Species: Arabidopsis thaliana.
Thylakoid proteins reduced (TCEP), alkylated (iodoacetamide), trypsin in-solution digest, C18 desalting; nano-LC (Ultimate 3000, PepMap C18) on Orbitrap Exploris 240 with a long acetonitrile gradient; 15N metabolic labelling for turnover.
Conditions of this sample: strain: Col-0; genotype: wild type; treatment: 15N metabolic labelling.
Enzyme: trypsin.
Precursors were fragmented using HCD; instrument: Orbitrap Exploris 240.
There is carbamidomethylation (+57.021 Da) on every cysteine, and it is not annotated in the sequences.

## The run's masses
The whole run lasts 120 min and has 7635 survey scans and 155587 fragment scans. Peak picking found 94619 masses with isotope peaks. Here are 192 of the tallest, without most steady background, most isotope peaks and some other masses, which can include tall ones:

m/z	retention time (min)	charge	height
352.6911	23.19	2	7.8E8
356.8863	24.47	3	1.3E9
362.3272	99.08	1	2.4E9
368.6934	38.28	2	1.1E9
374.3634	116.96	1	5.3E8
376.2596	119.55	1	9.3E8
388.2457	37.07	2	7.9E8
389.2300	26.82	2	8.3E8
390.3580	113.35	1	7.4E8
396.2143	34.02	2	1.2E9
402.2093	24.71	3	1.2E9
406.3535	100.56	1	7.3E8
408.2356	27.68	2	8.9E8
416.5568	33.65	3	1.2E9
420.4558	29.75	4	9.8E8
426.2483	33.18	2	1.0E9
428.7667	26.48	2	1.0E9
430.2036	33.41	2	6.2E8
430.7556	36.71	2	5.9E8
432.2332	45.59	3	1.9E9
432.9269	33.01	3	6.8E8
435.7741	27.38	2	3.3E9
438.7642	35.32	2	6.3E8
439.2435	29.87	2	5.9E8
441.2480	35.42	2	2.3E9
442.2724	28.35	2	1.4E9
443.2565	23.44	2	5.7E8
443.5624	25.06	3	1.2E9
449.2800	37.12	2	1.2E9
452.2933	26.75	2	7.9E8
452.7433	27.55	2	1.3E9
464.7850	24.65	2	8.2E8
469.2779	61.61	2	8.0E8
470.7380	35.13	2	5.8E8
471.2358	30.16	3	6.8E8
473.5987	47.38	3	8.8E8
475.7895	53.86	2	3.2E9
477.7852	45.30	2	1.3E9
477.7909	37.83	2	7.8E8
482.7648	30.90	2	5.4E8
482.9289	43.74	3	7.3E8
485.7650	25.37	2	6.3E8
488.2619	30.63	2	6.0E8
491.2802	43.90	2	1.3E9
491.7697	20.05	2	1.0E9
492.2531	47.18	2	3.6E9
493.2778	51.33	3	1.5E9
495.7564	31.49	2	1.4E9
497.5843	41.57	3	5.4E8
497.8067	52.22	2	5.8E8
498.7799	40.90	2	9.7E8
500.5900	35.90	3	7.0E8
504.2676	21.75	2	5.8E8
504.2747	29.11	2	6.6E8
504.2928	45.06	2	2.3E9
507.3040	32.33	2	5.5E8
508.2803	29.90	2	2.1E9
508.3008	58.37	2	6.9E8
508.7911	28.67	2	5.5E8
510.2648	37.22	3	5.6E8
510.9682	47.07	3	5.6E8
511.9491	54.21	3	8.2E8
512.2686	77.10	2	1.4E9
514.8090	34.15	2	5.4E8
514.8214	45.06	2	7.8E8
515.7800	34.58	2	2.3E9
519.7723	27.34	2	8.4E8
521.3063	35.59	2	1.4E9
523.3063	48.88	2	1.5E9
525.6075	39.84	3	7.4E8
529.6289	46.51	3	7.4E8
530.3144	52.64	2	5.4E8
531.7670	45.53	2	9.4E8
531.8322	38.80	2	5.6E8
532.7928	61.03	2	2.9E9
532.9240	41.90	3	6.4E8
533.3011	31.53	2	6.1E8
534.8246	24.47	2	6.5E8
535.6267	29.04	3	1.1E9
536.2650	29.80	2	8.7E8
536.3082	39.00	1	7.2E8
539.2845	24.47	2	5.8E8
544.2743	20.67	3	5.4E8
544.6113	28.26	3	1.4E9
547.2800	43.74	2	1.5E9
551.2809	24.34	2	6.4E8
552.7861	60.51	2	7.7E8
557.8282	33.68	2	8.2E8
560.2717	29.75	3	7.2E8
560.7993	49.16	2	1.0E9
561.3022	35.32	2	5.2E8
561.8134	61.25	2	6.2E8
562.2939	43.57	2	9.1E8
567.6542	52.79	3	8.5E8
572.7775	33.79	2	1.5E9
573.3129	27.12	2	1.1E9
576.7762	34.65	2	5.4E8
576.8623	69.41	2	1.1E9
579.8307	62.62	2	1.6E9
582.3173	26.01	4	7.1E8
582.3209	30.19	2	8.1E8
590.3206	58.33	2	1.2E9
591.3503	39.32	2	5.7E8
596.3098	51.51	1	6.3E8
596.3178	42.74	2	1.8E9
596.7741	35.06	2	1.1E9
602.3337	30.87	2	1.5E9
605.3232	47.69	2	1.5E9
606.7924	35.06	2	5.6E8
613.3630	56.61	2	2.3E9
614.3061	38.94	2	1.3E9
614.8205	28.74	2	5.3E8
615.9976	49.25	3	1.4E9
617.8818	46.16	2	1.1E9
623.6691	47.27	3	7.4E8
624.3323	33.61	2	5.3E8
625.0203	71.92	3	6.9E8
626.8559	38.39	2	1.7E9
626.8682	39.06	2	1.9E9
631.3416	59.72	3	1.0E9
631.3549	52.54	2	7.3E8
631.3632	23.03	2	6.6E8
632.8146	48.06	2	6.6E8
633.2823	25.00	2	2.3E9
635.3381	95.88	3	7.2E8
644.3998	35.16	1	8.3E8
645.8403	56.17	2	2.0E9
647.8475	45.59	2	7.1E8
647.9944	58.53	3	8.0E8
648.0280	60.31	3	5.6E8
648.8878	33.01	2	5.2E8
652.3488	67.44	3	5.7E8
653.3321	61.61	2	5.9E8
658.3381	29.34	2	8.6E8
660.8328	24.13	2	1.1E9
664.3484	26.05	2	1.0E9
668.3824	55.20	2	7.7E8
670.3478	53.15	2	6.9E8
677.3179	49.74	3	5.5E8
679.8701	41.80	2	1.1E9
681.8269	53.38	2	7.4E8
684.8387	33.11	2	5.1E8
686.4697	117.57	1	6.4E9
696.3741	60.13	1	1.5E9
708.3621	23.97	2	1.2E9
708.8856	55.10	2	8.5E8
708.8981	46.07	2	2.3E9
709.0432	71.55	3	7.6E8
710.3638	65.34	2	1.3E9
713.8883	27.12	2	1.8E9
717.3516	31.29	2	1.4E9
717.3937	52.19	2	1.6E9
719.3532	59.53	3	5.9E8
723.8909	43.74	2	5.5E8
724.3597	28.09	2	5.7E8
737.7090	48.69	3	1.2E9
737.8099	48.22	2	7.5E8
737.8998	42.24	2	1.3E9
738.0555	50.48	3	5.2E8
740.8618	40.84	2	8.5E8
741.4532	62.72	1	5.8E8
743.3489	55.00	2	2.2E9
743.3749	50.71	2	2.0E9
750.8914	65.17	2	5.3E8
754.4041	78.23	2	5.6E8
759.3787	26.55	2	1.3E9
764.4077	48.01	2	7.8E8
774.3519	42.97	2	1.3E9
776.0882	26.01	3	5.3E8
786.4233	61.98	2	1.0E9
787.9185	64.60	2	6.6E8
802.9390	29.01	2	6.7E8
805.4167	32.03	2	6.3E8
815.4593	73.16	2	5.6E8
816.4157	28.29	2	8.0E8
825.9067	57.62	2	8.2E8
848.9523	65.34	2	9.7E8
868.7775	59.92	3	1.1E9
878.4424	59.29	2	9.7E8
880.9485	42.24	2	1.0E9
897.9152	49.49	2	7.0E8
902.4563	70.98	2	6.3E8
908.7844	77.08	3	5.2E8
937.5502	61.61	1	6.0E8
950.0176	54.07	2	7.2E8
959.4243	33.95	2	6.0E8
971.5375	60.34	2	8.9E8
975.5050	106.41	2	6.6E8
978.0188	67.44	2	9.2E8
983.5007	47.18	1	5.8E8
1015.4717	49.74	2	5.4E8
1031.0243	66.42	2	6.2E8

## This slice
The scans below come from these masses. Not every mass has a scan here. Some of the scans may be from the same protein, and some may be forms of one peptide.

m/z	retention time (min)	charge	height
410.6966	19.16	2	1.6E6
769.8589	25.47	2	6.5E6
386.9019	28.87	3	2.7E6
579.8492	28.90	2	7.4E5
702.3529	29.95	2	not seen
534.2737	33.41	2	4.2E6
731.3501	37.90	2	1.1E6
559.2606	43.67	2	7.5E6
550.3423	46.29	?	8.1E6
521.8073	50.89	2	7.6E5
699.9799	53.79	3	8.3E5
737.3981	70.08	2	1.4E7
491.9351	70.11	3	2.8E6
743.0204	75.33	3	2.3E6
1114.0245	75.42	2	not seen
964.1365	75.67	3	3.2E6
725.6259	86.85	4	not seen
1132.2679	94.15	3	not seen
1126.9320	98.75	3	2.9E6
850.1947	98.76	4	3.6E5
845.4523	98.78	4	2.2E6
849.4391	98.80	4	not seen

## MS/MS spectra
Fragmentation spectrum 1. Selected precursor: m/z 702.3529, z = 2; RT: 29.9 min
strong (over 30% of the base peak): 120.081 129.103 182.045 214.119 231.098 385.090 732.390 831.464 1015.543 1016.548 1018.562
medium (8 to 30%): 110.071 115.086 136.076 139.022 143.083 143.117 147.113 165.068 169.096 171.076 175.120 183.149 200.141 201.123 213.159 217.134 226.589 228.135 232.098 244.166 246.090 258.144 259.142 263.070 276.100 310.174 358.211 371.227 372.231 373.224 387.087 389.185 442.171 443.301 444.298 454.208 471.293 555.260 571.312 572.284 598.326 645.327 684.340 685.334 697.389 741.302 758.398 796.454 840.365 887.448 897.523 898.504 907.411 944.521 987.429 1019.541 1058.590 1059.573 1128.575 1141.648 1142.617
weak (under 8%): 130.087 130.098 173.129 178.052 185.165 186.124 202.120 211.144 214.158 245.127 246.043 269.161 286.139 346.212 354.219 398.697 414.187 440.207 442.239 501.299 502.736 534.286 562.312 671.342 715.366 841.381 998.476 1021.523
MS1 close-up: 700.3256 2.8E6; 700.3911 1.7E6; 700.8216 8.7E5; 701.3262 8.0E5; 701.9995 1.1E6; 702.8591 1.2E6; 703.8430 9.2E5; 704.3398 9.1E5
Putative IDs: {"DM[Oxidation]PFTVVGVHSAK": 0.90}
Matched peaks:
ion	m/z
y1 +K	147.113
y4 +HSA	442.239
y6 +GV	598.326
y7 +V	697.389
y8 +V	796.454
y9 +T	897.523
y11 +PF	1141.648
y11²⁺	571.312
b2 +DM[Oxidation]	263.070
y1-H2O	129.103
y1-NH3	130.087
y2-H2O	200.141
y2-NH3	201.123
y11-H2O²⁺	562.312
imm. H	110.071
imm. F	120.081

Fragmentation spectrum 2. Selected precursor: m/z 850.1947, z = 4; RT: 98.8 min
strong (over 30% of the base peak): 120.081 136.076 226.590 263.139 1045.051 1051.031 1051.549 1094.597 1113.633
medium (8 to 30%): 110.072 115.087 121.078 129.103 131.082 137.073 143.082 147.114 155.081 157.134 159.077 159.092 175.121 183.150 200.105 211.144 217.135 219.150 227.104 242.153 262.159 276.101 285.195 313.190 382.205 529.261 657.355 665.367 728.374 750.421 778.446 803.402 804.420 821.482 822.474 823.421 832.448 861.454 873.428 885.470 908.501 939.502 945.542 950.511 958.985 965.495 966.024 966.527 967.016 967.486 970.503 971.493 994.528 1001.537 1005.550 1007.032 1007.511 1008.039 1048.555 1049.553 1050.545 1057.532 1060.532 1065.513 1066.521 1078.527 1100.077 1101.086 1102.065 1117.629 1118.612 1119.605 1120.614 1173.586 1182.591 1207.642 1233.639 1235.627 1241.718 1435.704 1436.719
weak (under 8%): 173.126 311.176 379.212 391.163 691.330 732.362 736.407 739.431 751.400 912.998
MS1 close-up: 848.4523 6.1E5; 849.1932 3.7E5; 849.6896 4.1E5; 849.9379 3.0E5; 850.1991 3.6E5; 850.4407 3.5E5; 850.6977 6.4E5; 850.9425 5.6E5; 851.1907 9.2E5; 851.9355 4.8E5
Putative IDs: {"AAGLSLTM[Oxidation]FDAIVSADAFENLKPAPDIFLAAAK as its M+3 isotope": 0.90}
Matched peaks:
ion	m/z
y1 +K	147.114
y9	945.542
y11 +PA	1113.633
y12 +K	1241.718
y17²⁺	908.501
y18²⁺ +D	966.024
y19²⁺ +A	1001.537
y20²⁺ +S	1045.051
y21²⁺ +V	1094.597
b2 +AA	143.082
b3 +G	200.105
b4 +L	313.190
y1-H2O	129.103
y24-NH3²⁺	1235.627
b5-H2O	382.205
a2	115.087
a4	285.195
int AGL	242.153
int FEN	391.163
imm. F	120.081
y18²⁺ isotope	966.527

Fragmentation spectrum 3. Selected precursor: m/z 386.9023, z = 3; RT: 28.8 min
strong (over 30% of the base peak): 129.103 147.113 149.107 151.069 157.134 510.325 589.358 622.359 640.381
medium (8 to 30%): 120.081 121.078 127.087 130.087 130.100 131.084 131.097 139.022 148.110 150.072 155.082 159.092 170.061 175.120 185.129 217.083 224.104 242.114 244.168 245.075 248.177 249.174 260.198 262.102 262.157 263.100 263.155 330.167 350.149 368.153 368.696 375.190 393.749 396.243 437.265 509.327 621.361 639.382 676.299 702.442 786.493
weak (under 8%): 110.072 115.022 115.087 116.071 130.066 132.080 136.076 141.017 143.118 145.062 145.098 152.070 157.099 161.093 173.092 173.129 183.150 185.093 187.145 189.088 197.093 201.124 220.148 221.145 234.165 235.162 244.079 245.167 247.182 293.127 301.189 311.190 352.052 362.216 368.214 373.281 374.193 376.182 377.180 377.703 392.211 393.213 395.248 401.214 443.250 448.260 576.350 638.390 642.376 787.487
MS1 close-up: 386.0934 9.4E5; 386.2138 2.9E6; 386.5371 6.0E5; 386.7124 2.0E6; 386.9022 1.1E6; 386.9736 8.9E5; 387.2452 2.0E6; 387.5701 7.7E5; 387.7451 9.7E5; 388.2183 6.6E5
Putative IDs: {"LATSPLKFPGK": 0.99}
Matched peaks:
ion	m/z
y1 +K	147.113
y3 +PG	301.189
y4 +F	448.260
y5 +K	576.350
y7 +PL	786.493
y7²⁺	393.749
y8²⁺ +S	437.265
b2 +LA	185.129
y1-H2O	129.103
y1-NH3	130.087
a2	157.134
imm. F	120.081

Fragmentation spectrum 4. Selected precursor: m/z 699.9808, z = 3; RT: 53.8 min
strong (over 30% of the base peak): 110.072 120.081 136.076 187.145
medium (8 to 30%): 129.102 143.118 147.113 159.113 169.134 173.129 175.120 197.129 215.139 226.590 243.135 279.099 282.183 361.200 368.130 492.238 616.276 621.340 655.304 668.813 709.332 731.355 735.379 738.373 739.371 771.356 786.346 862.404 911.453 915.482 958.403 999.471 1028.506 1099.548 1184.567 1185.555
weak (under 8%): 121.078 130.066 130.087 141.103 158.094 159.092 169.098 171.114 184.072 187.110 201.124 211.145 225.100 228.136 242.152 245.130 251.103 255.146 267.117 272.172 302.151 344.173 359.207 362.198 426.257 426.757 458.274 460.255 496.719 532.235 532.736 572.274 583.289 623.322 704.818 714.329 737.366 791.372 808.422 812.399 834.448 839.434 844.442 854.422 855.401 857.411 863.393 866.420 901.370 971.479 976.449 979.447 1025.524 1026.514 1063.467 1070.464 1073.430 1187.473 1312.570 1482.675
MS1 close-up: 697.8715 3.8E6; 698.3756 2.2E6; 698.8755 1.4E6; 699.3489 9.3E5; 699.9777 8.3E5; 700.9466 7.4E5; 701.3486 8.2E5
Putative IDs: {"YDISHPVVNDGDMYMWR": 0.99}
Matched peaks:
ion	m/z
y1 +R	175.120
y2 +W	361.200
y3 +M	492.238
y4 +Y	655.304
y5 +M	786.346
y6 +D	901.370
y7 +G	958.403
y8 +D	1073.430
y9 +N	1187.473
y12 +PVV	1482.675
b2 +YD	279.099
b5 +ISH	616.276
b7 +PV	812.399
b8 +V	911.453
b9 +N	1025.524
b12 +DGD	1312.570
y1-NH3	158.094
y2-NH3	344.173
a2	251.103
imm. H	110.072
imm. Y	136.076
imm. W	159.092

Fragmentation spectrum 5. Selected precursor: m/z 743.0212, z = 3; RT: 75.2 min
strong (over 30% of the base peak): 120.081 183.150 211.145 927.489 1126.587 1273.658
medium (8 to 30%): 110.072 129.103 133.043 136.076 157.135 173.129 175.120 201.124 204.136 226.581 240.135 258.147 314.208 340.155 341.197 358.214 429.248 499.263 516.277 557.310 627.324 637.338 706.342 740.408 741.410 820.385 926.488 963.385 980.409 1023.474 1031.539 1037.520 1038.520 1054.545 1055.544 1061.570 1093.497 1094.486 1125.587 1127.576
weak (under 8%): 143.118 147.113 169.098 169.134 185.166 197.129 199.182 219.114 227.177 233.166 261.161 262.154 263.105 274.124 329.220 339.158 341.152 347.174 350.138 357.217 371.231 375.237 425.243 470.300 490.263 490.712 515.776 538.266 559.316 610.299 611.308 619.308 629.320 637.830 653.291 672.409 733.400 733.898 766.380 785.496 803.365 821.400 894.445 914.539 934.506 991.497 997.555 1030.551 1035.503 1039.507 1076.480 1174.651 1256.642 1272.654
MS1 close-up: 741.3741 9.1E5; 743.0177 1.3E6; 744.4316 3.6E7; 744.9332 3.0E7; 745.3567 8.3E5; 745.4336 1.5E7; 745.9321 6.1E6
Putative IDs: {"VSAVLFDMDGVLCNSEDLSR": 0.99}
Matched peaks:
ion	m/z
y1 +R	175.120
y2 +S	262.154
y3 +L	375.237
y4 +D	490.263
y5 +E	619.308
y6 +S	706.342
y7 +N	820.385
y8 +C	980.409
y8²⁺	490.712
y9 +L	1093.497
b3 +VSA	258.147
b4 +V	357.217
b5 +L	470.300
y3-NH3	358.214
y7-NH3	803.365
y8-NH3	963.385
y9-NH3	1076.480
b2-H2O	169.098
b3-H2O	240.135
a4	329.220
int SAVL	371.231
imm. F	120.081
imm. C(cam)	133.043

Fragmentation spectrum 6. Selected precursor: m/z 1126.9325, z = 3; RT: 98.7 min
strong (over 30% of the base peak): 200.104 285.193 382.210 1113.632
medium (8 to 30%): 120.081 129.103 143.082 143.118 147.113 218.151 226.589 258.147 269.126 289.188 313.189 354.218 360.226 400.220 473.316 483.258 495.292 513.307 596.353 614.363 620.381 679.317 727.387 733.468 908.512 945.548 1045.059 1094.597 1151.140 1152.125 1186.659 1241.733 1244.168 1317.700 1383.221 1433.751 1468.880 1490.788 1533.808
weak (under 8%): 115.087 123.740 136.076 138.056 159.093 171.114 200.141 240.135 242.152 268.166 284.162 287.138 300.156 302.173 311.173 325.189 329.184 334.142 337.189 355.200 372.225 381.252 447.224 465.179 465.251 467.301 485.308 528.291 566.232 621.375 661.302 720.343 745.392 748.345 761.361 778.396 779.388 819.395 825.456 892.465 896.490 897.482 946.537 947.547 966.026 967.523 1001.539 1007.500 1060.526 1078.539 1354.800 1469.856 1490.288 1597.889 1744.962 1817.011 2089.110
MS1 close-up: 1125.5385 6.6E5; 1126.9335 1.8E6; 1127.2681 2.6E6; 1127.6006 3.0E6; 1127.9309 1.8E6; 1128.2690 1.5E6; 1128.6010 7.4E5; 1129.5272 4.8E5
Putative IDs: {"AAGLSLTMFDAIVSADAFENLKPAPDIFLAAAK": 0.99}
Matched peaks:
ion	m/z
y1 +K	147.113
y2 +A	218.151
y3 +A	289.188
y4 +A	360.226
y5 +L	473.316
y6 +F	620.381
y7 +I	733.468
y9 +PD	945.548
y11 +PA	1113.632
y12 +K	1241.733
y12²⁺	621.375
y13 +L	1354.800
y14 +N	1468.880
y15 +E	1597.889
y16 +F	1744.962
y17²⁺ +A	908.512
y18²⁺ +D	966.026
y19²⁺ +A	1001.539
y20 +S	2089.110
y20²⁺	1045.059
y21²⁺ +V	1094.597
y22²⁺ +I	1151.140
y23²⁺ +A	1186.659
y24²⁺ +D	1244.168
y25²⁺ +F	1317.700
y26²⁺ +M	1383.221
y27²⁺ +T	1433.751
y28²⁺ +L	1490.288
y29²⁺ +S	1533.808
b2 +AA	143.082
b3 +G	200.104
b4 +L	313.189
b5 +S	400.220
b6 +L	513.307
b7 +T	614.363
b8 +M	745.392
b9 +F	892.465
b10 +D	1007.500
b11 +A	1078.539
y1-H2O	129.103
y2-H2O	200.141
b5-H2O	382.210
b6-H2O	495.292
b7-H2O	596.353
b8-H2O	727.387
b11-H2O	1060.526
a2	115.087
a4	285.193
a5	372.225
a6	485.308
int GL-CO	143.118
int GL	171.114
int GLS-H2O	240.135
int AGL	242.152
int GLS	258.147
int SLT-H2O	284.162
int DAI	300.156
int SLT	302.173
int AGLS	329.184
int FDA	334.142
int FDAI	447.224
imm. F	120.081
y28²⁺ isotope	1490.788

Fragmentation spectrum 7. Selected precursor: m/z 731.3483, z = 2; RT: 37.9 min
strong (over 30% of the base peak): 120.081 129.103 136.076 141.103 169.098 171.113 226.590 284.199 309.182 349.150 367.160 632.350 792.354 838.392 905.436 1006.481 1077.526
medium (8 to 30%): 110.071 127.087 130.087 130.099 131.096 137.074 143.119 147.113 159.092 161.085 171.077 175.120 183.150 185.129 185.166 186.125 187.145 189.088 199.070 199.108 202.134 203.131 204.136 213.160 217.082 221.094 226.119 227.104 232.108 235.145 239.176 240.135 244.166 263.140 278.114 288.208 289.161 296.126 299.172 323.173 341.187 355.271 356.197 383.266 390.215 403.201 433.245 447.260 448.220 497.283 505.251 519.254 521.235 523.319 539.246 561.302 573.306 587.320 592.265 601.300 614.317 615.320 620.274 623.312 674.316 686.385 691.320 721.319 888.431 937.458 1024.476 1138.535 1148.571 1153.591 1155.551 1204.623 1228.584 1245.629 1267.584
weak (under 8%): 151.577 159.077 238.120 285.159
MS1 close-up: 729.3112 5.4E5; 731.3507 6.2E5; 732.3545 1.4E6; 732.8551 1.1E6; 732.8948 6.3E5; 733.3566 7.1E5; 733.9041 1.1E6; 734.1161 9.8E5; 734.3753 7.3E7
Putative IDs: {"ESPAATIATDDWGK": 0.99}
Matched peaks:
ion	m/z
y1 +K	147.113
y2 +G	204.136
y3 +W	390.215
y5 +DD	620.274
y6 +T	721.319
y7 +A	792.354
y8 +I	905.436
y9 +T	1006.481
y10 +A	1077.526
y11 +A	1148.571
y12 +P	1245.629
y12²⁺	623.312
b2 +ES	217.082
y1-H2O	129.103
y1-NH3	130.087
y2-H2O	186.125
y12-NH3	1228.584
b2-H2O	199.070
b3-H2O	296.126
b4-H2O	367.160
b6-H2O	539.246
a2	189.088
int PAA	240.135
imm. W	159.092

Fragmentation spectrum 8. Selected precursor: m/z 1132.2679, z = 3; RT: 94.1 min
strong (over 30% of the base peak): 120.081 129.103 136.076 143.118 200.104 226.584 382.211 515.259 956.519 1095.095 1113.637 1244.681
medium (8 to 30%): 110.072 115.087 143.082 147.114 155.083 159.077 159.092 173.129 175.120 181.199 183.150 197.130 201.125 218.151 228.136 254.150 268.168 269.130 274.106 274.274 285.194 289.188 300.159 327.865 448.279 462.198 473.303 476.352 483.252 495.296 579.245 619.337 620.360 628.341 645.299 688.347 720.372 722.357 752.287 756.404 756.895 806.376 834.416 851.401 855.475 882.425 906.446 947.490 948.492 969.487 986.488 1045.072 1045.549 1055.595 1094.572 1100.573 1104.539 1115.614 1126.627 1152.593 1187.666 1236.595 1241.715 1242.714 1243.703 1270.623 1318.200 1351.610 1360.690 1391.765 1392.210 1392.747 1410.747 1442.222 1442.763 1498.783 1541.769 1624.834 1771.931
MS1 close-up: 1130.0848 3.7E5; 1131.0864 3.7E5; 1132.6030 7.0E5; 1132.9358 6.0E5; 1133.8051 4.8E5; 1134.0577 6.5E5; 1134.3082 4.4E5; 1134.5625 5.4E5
Relative to scan 6, this peptide measures about 16.01 Da heavier. Recurring here: that scan's b2, b3, y1, y2, y3, y11, y12 and y20²⁺.
Putative IDs: {"AAGLSLTM[Oxidation]FDAIVSADAFENLKPAPDIFLAAAK": 0.90}
Matched peaks:
ion	m/z
y1 +K	147.114
y2 +A	218.151
y3 +A	289.188
y5 +LA	473.303
y11	1113.637
y12 +K	1241.715
y20²⁺	1045.072
y21²⁺ +V	1094.572
y29²⁺	1541.769
b2 +AA	143.082
b3 +G	200.104
b32²⁺	1624.834
y1-H2O	129.103
y2-NH3	201.125
b5-H2O	382.211
b6-H2O	495.296
a2	115.087
int SAD	274.106
int AFEN	462.198
imm. F	120.081
y12 isotope	1242.714

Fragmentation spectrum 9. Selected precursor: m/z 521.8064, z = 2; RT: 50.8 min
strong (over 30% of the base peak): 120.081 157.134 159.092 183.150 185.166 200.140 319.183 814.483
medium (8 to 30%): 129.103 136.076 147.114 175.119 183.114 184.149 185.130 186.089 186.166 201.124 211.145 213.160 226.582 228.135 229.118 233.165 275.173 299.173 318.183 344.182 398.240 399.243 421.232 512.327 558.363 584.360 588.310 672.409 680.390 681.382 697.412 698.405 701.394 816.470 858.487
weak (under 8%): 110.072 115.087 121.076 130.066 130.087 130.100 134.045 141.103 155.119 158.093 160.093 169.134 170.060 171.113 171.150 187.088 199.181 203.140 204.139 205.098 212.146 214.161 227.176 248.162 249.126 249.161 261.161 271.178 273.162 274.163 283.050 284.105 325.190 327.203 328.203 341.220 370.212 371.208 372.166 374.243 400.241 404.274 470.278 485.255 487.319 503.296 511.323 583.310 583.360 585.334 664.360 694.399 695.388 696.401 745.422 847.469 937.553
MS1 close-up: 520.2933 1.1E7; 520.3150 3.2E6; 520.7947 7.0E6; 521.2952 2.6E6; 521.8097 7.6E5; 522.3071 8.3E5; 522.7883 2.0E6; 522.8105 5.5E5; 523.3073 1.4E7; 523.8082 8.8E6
Putative IDs: {"ALWNALVGAK": 0.99}
Matched peaks:
ion	m/z
y1 +K	147.114
y3 +GA	275.173
y4 +V	374.243
y5 +L	487.319
y6 +A	558.363
y7 +N	672.409
y8 +W	858.487
b2 +AL	185.130
b3 +W	371.208
b4 +N	485.255
y1-H2O	129.103
y1-NH3	130.087
y2-H2O	200.140
y2-NH3	201.124
y8-NH3²⁺	421.232
a2	157.134
imm. W	159.092

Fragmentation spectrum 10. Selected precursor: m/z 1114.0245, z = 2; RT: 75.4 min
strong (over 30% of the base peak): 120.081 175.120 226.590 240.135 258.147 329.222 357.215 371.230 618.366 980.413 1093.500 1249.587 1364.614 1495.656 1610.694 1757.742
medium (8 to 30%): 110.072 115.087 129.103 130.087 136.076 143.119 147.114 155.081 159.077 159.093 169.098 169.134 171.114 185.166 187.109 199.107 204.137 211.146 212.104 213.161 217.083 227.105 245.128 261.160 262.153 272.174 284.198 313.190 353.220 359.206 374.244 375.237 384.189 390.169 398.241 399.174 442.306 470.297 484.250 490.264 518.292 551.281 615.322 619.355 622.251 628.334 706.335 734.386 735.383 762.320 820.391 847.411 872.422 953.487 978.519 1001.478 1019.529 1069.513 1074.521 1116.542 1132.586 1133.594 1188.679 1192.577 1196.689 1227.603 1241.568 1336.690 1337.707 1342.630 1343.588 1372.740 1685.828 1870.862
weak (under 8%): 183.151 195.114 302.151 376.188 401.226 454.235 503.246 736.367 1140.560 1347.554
The same neutral mass as scan 5, in a different charge state and at about the same time. Recurring here: scan 5's y1, y2, y3, y4, y6, y7, y8 and y9.
Putative IDs: {"VSAVLFDMDGVLCNSEDLSR": 0.99}
Matched peaks:
ion	m/z
y1 +R	175.120
y2 +S	262.153
y3 +L	375.237
y4 +D	490.264
y6 +SE	706.335
y7 +N	820.391
y8 +C	980.413
y9 +L	1093.500
y10 +V	1192.577
y11 +G	1249.587
y12 +D	1364.614
y13 +M	1495.656
y14 +D	1610.694
y15 +F	1757.742
y16 +L	1870.862
b2 +VS	187.109
b3 +A	258.147
b4 +V	357.215
b5 +L	470.297
y2-NH3	245.128
b2-H2O	169.098
b3-H2O	240.135
b11-H2O	1116.542
a4	329.222
a5	442.306
int AV-CO	143.119
int SA	159.077
int AV	171.114
int VL-CO	185.166
int VL	213.161
int SE	217.083
int LF	261.160
int AVL	284.198
int SAVL	371.230
int LFD	376.188
imm. F	120.081

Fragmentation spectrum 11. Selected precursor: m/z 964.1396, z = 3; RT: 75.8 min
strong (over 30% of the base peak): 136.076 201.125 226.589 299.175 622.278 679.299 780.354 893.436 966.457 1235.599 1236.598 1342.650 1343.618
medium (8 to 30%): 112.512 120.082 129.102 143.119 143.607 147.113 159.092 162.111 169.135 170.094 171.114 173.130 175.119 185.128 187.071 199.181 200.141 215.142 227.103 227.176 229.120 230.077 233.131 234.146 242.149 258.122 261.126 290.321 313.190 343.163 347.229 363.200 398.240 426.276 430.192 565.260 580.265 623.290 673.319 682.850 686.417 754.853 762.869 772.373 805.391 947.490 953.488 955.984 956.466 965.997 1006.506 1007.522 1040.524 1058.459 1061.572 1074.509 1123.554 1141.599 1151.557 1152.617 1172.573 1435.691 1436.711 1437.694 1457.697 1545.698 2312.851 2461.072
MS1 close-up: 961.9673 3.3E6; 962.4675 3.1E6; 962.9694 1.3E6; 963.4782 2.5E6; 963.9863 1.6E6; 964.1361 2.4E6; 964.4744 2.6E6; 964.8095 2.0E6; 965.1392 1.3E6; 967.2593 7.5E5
Putative IDs: {"DAGPSMIRDDIGNISINDILTGGSDSTR": 0.90}
Matched peaks:
ion	m/z
y1 +R	175.119
y3 +ST	363.200
y5 +SD	565.260
y6 +G	622.278
y7 +G	679.299
y8 +T	780.354
y9 +L	893.436
y10 +I	1006.506
y12 +ND	1235.599
y14 +SI	1435.691
b2 +DA	187.071
b10	1058.459
b14-H2O	1437.694
b15-H2O²⁺	762.869
int IND	343.163
int IGNI	398.240
int SIND	430.192

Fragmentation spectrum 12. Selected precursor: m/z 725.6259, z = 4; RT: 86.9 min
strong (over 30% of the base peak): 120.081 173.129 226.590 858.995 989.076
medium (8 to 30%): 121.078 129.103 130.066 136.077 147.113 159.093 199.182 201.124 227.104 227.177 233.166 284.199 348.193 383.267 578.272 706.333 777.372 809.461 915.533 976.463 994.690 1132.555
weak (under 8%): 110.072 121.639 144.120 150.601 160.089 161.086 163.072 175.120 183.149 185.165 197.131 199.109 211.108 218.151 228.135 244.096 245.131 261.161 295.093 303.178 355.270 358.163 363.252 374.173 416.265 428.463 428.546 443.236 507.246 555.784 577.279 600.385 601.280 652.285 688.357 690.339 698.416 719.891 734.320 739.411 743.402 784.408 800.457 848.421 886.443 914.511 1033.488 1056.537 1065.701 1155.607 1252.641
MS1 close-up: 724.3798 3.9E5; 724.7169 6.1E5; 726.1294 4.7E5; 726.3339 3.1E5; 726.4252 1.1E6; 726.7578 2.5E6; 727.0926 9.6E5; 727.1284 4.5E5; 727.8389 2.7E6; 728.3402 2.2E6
Putative IDs: {"ILGVPTSECVVIEDALAGVQAAQAANM[Oxidation]R": 0.90}
Matched peaks:
ion	m/z
y1 +R	175.120
y5	578.272
y6 +Q	706.333
y7 +A	777.372
y8 +A	848.421
y9 +Q	976.463
y11 +GV	1132.555
b2 +IL	227.177
b3 +G	284.199
b4 +V	383.267
b10	1056.537
b11 +V	1155.607
y4-CH4SO	443.236
y8-CH4SO	784.408
a2	199.182
a4	355.270

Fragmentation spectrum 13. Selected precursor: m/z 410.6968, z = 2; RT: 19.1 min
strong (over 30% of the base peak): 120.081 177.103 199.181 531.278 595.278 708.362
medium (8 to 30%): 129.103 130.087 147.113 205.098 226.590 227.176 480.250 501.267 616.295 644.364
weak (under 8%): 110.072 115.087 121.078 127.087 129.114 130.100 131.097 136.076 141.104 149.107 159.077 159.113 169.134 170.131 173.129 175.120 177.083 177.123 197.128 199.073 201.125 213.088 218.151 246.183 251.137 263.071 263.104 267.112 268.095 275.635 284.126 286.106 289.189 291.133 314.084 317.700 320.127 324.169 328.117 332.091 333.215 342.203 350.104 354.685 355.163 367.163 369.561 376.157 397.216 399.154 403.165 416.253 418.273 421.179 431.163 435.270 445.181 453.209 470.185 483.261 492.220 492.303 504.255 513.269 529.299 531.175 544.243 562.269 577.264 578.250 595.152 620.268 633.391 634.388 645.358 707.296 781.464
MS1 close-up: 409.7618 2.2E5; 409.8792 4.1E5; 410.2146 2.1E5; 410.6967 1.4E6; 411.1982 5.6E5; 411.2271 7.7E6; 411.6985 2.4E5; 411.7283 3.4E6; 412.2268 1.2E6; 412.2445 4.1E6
Putative IDs: {"GFDPDAAK": 0.99}
Matched peaks:
ion	m/z
y1 +K	147.113
y2 +A	218.151
y3 +A	289.189
y5 +PD	501.267
y5²⁺	251.137
y6 +D	616.295
b2 +GF	205.098
b3 +D	320.127
y1-H2O	129.103
y1-NH3	130.087
y2-NH3	201.125
y5-H2O	483.261
a2	177.103
int PDA	284.126
int DPD	328.117
int PDAA	355.163
int DPDA	399.154
imm. F	120.081

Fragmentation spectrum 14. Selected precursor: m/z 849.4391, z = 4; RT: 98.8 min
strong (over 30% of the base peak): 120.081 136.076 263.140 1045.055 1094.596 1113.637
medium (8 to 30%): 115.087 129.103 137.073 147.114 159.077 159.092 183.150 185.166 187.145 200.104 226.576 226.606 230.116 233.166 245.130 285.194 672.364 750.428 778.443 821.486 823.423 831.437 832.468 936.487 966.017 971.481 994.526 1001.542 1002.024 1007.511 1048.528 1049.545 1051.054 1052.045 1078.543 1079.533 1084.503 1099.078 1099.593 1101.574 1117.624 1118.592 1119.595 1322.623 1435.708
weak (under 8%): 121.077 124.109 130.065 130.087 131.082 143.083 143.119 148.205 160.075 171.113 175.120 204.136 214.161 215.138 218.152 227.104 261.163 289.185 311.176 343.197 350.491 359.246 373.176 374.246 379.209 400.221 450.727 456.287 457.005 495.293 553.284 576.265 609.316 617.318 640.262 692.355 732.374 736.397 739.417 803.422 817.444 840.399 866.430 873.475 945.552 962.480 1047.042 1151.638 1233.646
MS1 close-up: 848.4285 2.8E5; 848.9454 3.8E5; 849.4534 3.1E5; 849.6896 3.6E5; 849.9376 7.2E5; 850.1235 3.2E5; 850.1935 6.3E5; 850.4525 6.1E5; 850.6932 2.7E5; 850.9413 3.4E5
The same neutral mass as scan 8, at another charge, but 5 min later. Recurring here: scan 8's b2, b3, y1, y2, y3, y11, y20²⁺ and y21²⁺.
Putative IDs: {"AAGLSLTM[Oxidation]FDAIVSADAFENLKPAPDIFLAAAK": 0.90}
Matched peaks:
ion	m/z
y1 +K	147.114
y2 +A	218.152
y3 +A	289.185
y9	945.552
y11 +PA	1113.637
y18²⁺	966.017
y19²⁺ +A	1001.542
y20²⁺ +S	1045.055
y21²⁺ +V	1094.596
b2 +AA	143.083
b3 +G	200.104
b5 +LS	400.221
y1-H2O	129.103
y1-NH3	130.087
y4-NH3	343.197
y5-NH3	456.287
b6-H2O	495.293
a2	115.087
int VSAD	373.176
int IFL	374.246
imm. F	120.081

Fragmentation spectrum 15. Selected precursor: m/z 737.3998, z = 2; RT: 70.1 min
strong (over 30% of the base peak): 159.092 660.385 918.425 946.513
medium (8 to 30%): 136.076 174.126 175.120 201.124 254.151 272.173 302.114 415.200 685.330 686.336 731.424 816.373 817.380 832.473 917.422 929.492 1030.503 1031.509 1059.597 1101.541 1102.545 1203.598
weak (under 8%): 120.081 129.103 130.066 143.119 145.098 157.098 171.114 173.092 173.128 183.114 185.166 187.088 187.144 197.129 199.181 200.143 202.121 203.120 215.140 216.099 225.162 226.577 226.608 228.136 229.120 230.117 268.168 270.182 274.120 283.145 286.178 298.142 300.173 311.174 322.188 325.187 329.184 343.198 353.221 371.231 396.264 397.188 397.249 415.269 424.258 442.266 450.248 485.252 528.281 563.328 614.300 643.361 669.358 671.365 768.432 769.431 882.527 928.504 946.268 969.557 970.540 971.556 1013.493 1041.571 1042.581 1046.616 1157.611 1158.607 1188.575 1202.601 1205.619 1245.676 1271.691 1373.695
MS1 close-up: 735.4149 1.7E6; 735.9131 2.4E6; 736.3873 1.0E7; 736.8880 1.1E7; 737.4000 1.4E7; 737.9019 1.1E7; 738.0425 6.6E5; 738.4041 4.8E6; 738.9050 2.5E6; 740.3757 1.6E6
Putative IDs: {"LDWLNTAPLQFR": 0.99}
Matched peaks:
ion	m/z
y1 +R	175.120
y2 +F	322.188
y3 +Q	450.248
y4 +L	563.328
y5 +P	660.385
y6 +A	731.424
y7 +T	832.473
y8 +N	946.513
y9 +L	1059.597
y10 +W	1245.676
b2 +LD	229.120
b3 +W	415.200
b4 +L	528.281
y5-NH3	643.361
y8-H2O	928.504
y8-NH3	929.492
y9-NH3	1042.581
b3-H2O	397.188
a2	201.124
int TA-CO	145.098
int TA	173.092
int NT	216.099
int LN	228.136
int DW-CO	274.120
int WL	300.173
int DW	302.114
int LNT-H2O	311.174
int LNT	329.184
imm. F	120.081
imm. W	159.092

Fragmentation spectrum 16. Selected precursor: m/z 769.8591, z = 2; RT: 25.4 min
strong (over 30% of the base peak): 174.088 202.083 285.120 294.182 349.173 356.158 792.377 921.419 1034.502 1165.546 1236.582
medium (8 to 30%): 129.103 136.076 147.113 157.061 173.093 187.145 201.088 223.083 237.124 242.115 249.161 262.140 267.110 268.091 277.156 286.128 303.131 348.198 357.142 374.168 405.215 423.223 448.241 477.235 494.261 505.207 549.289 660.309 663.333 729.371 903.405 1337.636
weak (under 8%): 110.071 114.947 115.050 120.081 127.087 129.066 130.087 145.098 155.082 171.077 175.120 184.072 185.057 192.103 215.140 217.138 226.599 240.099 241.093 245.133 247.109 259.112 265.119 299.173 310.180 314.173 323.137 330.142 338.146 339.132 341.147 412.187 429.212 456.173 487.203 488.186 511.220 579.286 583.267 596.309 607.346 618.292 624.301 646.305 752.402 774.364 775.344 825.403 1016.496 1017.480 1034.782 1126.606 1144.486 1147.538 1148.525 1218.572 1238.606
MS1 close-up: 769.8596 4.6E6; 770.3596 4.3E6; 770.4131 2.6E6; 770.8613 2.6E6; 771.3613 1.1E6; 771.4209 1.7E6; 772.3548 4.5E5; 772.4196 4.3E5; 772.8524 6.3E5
Putative IDs: {"NSTAMLEENTVSDK": 0.99}
Matched peaks:
ion	m/z
y1 +K	147.113
y2 +D	262.140
y3 +S	349.173
y4 +V	448.241
y5 +T	549.289
y6 +N	663.333
y7 +E	792.377
y8 +E	921.419
y9 +L	1034.502
y10 +M	1165.546
y11 +A	1236.582
y12 +T	1337.636
b2 +NS	202.083
b3 +T	303.131
b4 +A	374.168
b5 +M	505.207
b6 +L	618.292
y1-H2O	129.103
y1-NH3	130.087
y6-NH3	646.305
y7-H2O	774.364
y7-NH3	775.344
y8-H2O	903.405
y9-H2O	1016.496
y9-NH3	1017.480
y10-H2O	1147.538
y10-NH3	1148.525
y11-H2O	1218.572
y12-H2O²⁺	660.309
b2-H2O	184.072
b2-NH3	185.057
b3-H2O	285.120
b4-H2O	356.158
b4-NH3	357.142
b5-H2O	487.203
b5-NH3	488.186
a2	174.088
int TA-CO	145.098
int TA-H2O	155.082
int TA	173.093
int ML-CO	217.138
int ML	245.133

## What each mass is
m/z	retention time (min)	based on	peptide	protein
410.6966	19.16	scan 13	GFDPDAAK	SOQ1
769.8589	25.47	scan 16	NSTAMLEENTVSDK	SOQ1
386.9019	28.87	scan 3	LATSPLKFPGK	SOQ1
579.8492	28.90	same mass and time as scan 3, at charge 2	LATSPLKFPGK	SOQ1
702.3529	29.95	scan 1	DM[Oxidation]PFTVVGVHSAK	SOQ1
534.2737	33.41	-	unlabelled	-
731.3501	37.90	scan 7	ESPAATIATDDWGK	SOQ1
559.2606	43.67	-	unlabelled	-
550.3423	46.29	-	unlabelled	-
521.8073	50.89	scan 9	ALWNALVGAK	SOQ1
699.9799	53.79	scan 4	YDISHPVVNDGDMYMWR	SOQ1
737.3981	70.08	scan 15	LDWLNTAPLQFR	SOQ1
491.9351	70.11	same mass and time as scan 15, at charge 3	LDWLNTAPLQFR	SOQ1
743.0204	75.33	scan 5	VSAVLFDMDGVLCNSEDLSR	SOQ1
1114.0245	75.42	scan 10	VSAVLFDMDGVLCNSEDLSR	SOQ1
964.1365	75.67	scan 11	DAGPSMIRDDIGNISINDILTGGSDSTR	SOQ1
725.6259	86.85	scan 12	ILGVPTSECVVIEDALAGVQAAQAANM[Oxidation]R	SOQ1
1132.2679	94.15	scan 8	AAGLSLTM[Oxidation]FDAIVSADAFENLKPAPDIFLAAAK	SOQ1
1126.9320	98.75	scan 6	AAGLSLTMFDAIVSADAFENLKPAPDIFLAAAK	SOQ1
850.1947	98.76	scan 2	AAGLSLTM[Oxidation]FDAIVSADAFENLKPAPDIFLAAAK as its M+3 isotope	SOQ1
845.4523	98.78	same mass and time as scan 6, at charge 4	AAGLSLTMFDAIVSADAFENLKPAPDIFLAAAK	SOQ1
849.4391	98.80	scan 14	AAGLSLTM[Oxidation]FDAIVSADAFENLKPAPDIFLAAAK	SOQ1

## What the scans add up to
- Scans 1, 2, 3, 4, 5, 6, 7, 8, 9, 10, 11, 12, 13, 14, 15 and 16: 12 peptides of Protein SUPPRESSOR OF QUENCHING 1, chloroplastic (SOQ1, Q8VZ10). These scans cover residues 60-93, 135-142, 196-256, 271-312, 355-364, 403-414, 450-462, 479-495 and 561-571 of its 1055 residues.